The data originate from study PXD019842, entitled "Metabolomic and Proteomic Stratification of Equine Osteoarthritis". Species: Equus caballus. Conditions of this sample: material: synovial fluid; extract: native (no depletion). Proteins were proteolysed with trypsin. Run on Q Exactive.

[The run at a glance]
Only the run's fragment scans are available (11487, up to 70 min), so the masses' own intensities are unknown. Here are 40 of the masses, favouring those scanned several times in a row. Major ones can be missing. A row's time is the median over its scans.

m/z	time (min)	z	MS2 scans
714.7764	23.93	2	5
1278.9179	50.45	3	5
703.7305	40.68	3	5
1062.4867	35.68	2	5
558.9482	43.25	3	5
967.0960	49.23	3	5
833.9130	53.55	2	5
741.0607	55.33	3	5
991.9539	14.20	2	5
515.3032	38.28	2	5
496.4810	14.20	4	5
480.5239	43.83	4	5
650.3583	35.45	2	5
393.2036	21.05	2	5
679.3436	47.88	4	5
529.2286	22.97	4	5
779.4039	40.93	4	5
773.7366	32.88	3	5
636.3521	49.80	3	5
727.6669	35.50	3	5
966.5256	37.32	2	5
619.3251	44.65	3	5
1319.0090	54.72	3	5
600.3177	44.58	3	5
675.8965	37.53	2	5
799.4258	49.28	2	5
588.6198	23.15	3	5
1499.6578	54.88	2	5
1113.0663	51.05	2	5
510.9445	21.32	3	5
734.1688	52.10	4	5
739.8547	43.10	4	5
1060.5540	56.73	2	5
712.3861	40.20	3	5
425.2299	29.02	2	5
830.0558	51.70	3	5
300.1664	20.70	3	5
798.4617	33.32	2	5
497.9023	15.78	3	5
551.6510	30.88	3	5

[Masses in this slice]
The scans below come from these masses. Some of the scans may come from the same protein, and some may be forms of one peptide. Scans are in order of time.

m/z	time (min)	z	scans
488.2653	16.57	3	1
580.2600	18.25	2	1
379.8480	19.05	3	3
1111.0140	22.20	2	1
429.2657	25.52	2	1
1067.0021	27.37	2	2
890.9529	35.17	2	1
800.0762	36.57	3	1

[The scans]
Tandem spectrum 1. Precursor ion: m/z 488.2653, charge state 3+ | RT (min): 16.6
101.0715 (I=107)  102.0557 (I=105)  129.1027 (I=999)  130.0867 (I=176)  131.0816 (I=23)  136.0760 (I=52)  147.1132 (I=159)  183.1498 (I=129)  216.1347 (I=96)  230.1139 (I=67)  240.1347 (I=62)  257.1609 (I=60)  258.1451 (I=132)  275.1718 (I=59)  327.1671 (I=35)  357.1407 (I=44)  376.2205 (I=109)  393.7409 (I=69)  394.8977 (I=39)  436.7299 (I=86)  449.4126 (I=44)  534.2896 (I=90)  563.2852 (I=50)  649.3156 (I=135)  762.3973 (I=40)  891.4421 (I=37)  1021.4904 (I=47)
Leading candidate: KVSKEEIDSATQK
Conf.: firm, 99%
Next best: none in contention
Fragment matches:
101.0715 Q immonium
102.0557 E immonium
129.1027 y1-H2O
130.0867 y1-NH3
147.1132 y1
257.1609 y2-H2O
258.1451 y2-NH3
275.1718 y2
376.2205 y3
534.2896 y5
649.3156 y6
762.3973 y7
891.4421 y8

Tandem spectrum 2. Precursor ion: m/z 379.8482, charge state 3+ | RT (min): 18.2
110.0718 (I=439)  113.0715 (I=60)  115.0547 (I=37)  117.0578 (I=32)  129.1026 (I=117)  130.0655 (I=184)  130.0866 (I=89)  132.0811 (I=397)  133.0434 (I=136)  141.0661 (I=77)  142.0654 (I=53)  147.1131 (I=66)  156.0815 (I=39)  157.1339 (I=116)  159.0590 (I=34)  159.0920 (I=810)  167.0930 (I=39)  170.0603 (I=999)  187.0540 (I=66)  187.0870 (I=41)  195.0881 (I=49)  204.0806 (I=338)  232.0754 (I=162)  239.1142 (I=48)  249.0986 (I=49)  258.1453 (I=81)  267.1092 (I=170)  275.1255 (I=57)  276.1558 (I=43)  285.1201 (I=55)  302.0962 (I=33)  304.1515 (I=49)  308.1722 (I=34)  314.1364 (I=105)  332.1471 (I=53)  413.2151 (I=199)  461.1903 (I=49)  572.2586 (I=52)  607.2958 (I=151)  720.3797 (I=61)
Leading candidate: WC(+57.02)AIGHHEK
Conf.: firm, 99%
Next best: none in contention
Fragment matches:
110.0718 H immonium
129.1026 y1-H2O
130.0866 y1-NH3
133.0434 C(cam) immonium
147.1131 y1
159.0920 W immonium
258.1453 y2-H2O
276.1558 y2
304.1515 y5++
308.1722 int(IGH)
332.1471 int(GHH)
413.2151 y3
461.1903 int(GHHE)
607.2958 y5
720.3797 y6

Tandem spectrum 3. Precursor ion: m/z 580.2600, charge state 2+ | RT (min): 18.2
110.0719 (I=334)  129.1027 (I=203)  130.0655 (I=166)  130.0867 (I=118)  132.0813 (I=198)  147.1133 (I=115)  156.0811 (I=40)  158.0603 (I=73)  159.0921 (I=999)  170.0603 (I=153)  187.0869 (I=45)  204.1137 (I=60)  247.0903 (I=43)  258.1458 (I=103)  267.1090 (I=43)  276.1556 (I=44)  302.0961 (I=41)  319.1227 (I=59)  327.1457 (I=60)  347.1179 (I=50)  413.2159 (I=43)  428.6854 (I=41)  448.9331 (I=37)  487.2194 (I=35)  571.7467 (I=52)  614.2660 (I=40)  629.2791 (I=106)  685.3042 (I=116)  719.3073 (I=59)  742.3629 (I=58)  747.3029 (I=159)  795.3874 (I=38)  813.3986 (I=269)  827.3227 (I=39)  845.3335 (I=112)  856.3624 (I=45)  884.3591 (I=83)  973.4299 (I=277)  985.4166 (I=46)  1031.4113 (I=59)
Leading candidate: unassigned

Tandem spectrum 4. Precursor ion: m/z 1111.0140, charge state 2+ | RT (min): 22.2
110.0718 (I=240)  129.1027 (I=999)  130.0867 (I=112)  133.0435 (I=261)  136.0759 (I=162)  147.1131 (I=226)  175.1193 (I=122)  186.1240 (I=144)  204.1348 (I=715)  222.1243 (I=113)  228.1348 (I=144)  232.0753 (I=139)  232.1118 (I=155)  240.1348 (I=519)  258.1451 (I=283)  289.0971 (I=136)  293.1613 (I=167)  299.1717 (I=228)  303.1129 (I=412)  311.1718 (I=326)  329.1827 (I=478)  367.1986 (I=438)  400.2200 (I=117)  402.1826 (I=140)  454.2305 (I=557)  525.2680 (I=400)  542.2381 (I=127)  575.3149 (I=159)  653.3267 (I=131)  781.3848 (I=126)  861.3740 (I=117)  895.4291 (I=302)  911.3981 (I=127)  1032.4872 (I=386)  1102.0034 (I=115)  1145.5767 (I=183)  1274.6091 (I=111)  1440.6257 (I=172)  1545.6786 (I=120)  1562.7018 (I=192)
Leading candidate: EKAAC(+57.02)VC(+57.02)QELHNQQASYGK
Conf.: firm, 99%
Next best: none in contention
Fragment matches:
110.0718 H immonium
129.1027 y1-H2O
130.0867 y1-NH3
133.0435 C(cam) immonium
136.0759 Y immonium
147.1131 y1
186.1240 y2-H2O
204.1348 y2
232.0753 int(AC(+57.02))
240.1348 b2-H2O
258.1451 b2
289.0971 int(C(+57.02)Q)
303.1129 int(AAC(+57.02))
311.1718 b3-H2O
329.1827 b3
367.1986 y3
400.2200 b4
402.1826 int(AAC(+57.02)V)
454.2305 y4
525.2680 y5
542.2381 b5-H2O
653.3267 y6
781.3848 y7
895.4291 y8
911.3981 y15++
1032.4872 y9
1102.0034 precursor-H2O++
1145.5767 y10
1274.6091 y11
1440.6257 b12
1545.6786 y13-NH3
1562.7018 y13

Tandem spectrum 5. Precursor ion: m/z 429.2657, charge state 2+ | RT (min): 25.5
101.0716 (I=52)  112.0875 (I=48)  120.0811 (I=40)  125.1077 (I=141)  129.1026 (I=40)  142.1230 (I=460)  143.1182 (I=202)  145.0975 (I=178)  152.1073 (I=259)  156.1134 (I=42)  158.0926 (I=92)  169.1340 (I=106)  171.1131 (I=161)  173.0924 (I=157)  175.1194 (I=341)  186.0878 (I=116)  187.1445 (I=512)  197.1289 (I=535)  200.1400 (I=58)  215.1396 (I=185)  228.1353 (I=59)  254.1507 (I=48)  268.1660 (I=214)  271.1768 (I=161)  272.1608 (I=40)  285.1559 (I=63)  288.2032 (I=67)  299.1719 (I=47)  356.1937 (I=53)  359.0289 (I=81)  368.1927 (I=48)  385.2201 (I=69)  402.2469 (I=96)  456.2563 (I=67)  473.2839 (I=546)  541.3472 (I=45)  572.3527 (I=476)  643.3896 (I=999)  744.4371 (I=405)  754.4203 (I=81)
Leading candidate: LTAVANLR
Conf.: firm, 99%
Next best: none in contention
Fragment matches:
112.0875 R-NH3 immonium
143.1182 int(AV-CO)
145.0975 int(TA-CO)
158.0926 y1-NH3
171.1131 int(AV)
173.0924 int(TA)
175.1194 y1
186.0878 int(AN)
187.1445 a2
197.1289 b2-H2O
200.1400 int(NL-CO)
215.1396 b2
228.1353 int(NL)
254.1507 int(TAV-H2O)
268.1660 b3-H2O
271.1768 y2-NH3
272.1608 int(TAV)
285.1559 int(VAN)
288.2032 y2
299.1719 int(ANL)
356.1937 int(AVAN)
385.2201 y3-NH3
402.2469 y3
456.2563 y4-NH3
473.2839 y4
572.3527 y5
643.3896 y6
744.4371 y7

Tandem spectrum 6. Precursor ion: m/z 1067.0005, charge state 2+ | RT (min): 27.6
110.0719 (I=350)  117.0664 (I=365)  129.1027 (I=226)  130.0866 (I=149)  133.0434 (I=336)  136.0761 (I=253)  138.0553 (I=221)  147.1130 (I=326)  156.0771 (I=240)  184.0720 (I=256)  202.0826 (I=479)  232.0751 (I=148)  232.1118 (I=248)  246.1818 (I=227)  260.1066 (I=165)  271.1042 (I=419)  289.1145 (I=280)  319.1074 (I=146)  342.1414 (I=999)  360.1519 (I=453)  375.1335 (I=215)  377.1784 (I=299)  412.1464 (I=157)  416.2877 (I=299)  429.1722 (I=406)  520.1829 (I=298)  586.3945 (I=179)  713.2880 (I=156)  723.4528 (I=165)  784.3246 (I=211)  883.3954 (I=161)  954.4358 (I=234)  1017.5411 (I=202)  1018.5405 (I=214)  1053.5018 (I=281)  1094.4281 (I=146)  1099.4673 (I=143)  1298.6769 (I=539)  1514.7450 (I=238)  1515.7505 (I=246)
Leading candidate: (+57.02)-SGSAC(+57.02)VDTPEEGYHAVAVVK
Conf.: fair, 75%
Next best: none in contention
Fragment matches:
110.0719 H immonium
117.0664 a1
129.1027 y1-H2O
130.0866 y1-NH3
133.0434 C(cam) immonium
136.0761 Y immonium
147.1130 y1
184.0720 b2-H2O
202.0826 b2
232.0751 int(AC(+57.02))
232.1118 int(C(+57.02)V-CO)
246.1818 y2
260.1066 int(C(+57.02)V)
271.1042 b3-H2O
289.1145 b3
319.1074 int(SAC(+57.02))
342.1414 b4-H2O
360.1519 b4
375.1335 int(C(+57.02)VD)
416.2877 y4
520.1829 b5
586.3945 y6
713.2880 int(PEEGYH)
723.4528 y7
1298.6769 y12
1514.7450 y14
1515.7505 y14 13C

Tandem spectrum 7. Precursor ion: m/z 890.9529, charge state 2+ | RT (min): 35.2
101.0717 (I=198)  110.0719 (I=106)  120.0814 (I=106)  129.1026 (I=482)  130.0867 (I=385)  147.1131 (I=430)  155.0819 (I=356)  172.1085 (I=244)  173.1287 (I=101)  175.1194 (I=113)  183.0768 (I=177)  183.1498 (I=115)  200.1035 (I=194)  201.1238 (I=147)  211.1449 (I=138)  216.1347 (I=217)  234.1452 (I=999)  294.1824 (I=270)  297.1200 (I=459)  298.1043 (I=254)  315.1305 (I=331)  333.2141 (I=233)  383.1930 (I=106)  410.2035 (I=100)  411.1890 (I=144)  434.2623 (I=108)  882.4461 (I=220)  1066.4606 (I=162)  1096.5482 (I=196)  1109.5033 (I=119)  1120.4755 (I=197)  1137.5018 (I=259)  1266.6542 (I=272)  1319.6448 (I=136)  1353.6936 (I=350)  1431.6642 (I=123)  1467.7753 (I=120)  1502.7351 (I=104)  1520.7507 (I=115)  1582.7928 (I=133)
Leading candidate: QADLSGITEEAPLTVSK with a sodium ion in place of a proton (+21.982 Da) (unlocalised)
Conf.: good, 90%
Next best: none in contention
Fragment matches:
101.0717 a1
129.1026 y1-H2O
130.0867 y1-NH3
147.1131 y1
172.1085 a2
173.1287 int(LS-CO)
183.0768 b2-NH3
183.1498 int(PL-CO)
200.1035 b2
201.1238 int(LS)
211.1449 int(PL)
216.1347 y2-H2O
234.1452 y2
297.1200 b3-H2O
298.1043 b3-NH3
315.1305 b3
333.2141 y3
410.2035 b4-H2O
411.1890 b4-NH3
434.2623 y4
882.4461 precursor-NH3++
1066.4606 b10
1096.5482 y10
1109.5033 a11
1120.4755 b11-NH3
1137.5018 b11
1266.6542 y12
1353.6936 y13
1431.6642 b14-NH3

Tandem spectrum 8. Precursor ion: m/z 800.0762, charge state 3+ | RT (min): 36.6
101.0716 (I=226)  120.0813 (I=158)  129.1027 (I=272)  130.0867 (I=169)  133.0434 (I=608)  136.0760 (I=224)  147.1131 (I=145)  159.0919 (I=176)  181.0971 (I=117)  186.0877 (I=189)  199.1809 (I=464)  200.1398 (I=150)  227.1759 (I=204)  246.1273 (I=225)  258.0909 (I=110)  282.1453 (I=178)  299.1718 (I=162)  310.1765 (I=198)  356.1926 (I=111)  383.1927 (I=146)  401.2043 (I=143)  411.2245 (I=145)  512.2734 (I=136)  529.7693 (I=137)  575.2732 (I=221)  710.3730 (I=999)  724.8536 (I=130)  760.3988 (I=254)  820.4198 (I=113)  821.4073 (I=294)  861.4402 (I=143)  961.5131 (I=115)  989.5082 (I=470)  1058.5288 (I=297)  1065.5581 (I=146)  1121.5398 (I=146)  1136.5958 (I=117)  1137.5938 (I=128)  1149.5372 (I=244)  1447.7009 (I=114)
Leading candidate: LLFRDDTQC(+57.02)LANLQPTTTYK
Conf.: firm, 99%
Next best: none in contention
Fragment matches:
101.0716 Q immonium
120.0813 F immonium
129.1027 y1-H2O
130.0867 y1-NH3
133.0434 C(cam) immonium
136.0760 Y immonium
147.1131 y1
186.0877 int(AN)
199.1809 a2
227.1759 b2
299.1718 int(LAN)
310.1765 y2
356.1926 int(NLQ)
401.2043 int(PTTT)
411.2245 y3
512.2734 y4
575.2732 b9++
710.3730 y6
760.3988 b6
820.4198 y7-H2O
821.4073 y7-NH3
861.4402 b7
961.5131 a8
989.5082 b8
1065.5581 y9
1121.5398 a9
1136.5958 y10
1137.5938 y10 13C
1149.5372 b9
1447.7009 b12

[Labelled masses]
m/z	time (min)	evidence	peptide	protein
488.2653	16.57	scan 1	KVSKEEIDSATQK	WARS1
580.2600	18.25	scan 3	not assigned	-
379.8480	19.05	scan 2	WC(+57.02)AIGHHEK	TF
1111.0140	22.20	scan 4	EKAAC(+57.02)VC(+57.02)QELHNQQASYGK	TF
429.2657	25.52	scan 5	LTAVANLR	TF
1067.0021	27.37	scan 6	(+57.02)-SGSAC(+57.02)VDTPEEGYHAVAVVK (uncertain)	TF, if the peptide is right
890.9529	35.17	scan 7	QADLSGITEEAPLTVSK and a sodium ion in place of a proton (+21.982 Da), position not fixed by the fragments	a variant or close relative of SERPINA1
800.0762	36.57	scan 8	LLFRDDTQC(+57.02)LANLQPTTTYK	TF

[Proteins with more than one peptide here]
- Scans 2, 4, 5 and 8: 4 peptides of Serotransferrin (TF, P27425). These scans cover residues 365-373, 619-637, 656-675 and 683-690 of its 706 residues. Scan 6 may belong here too.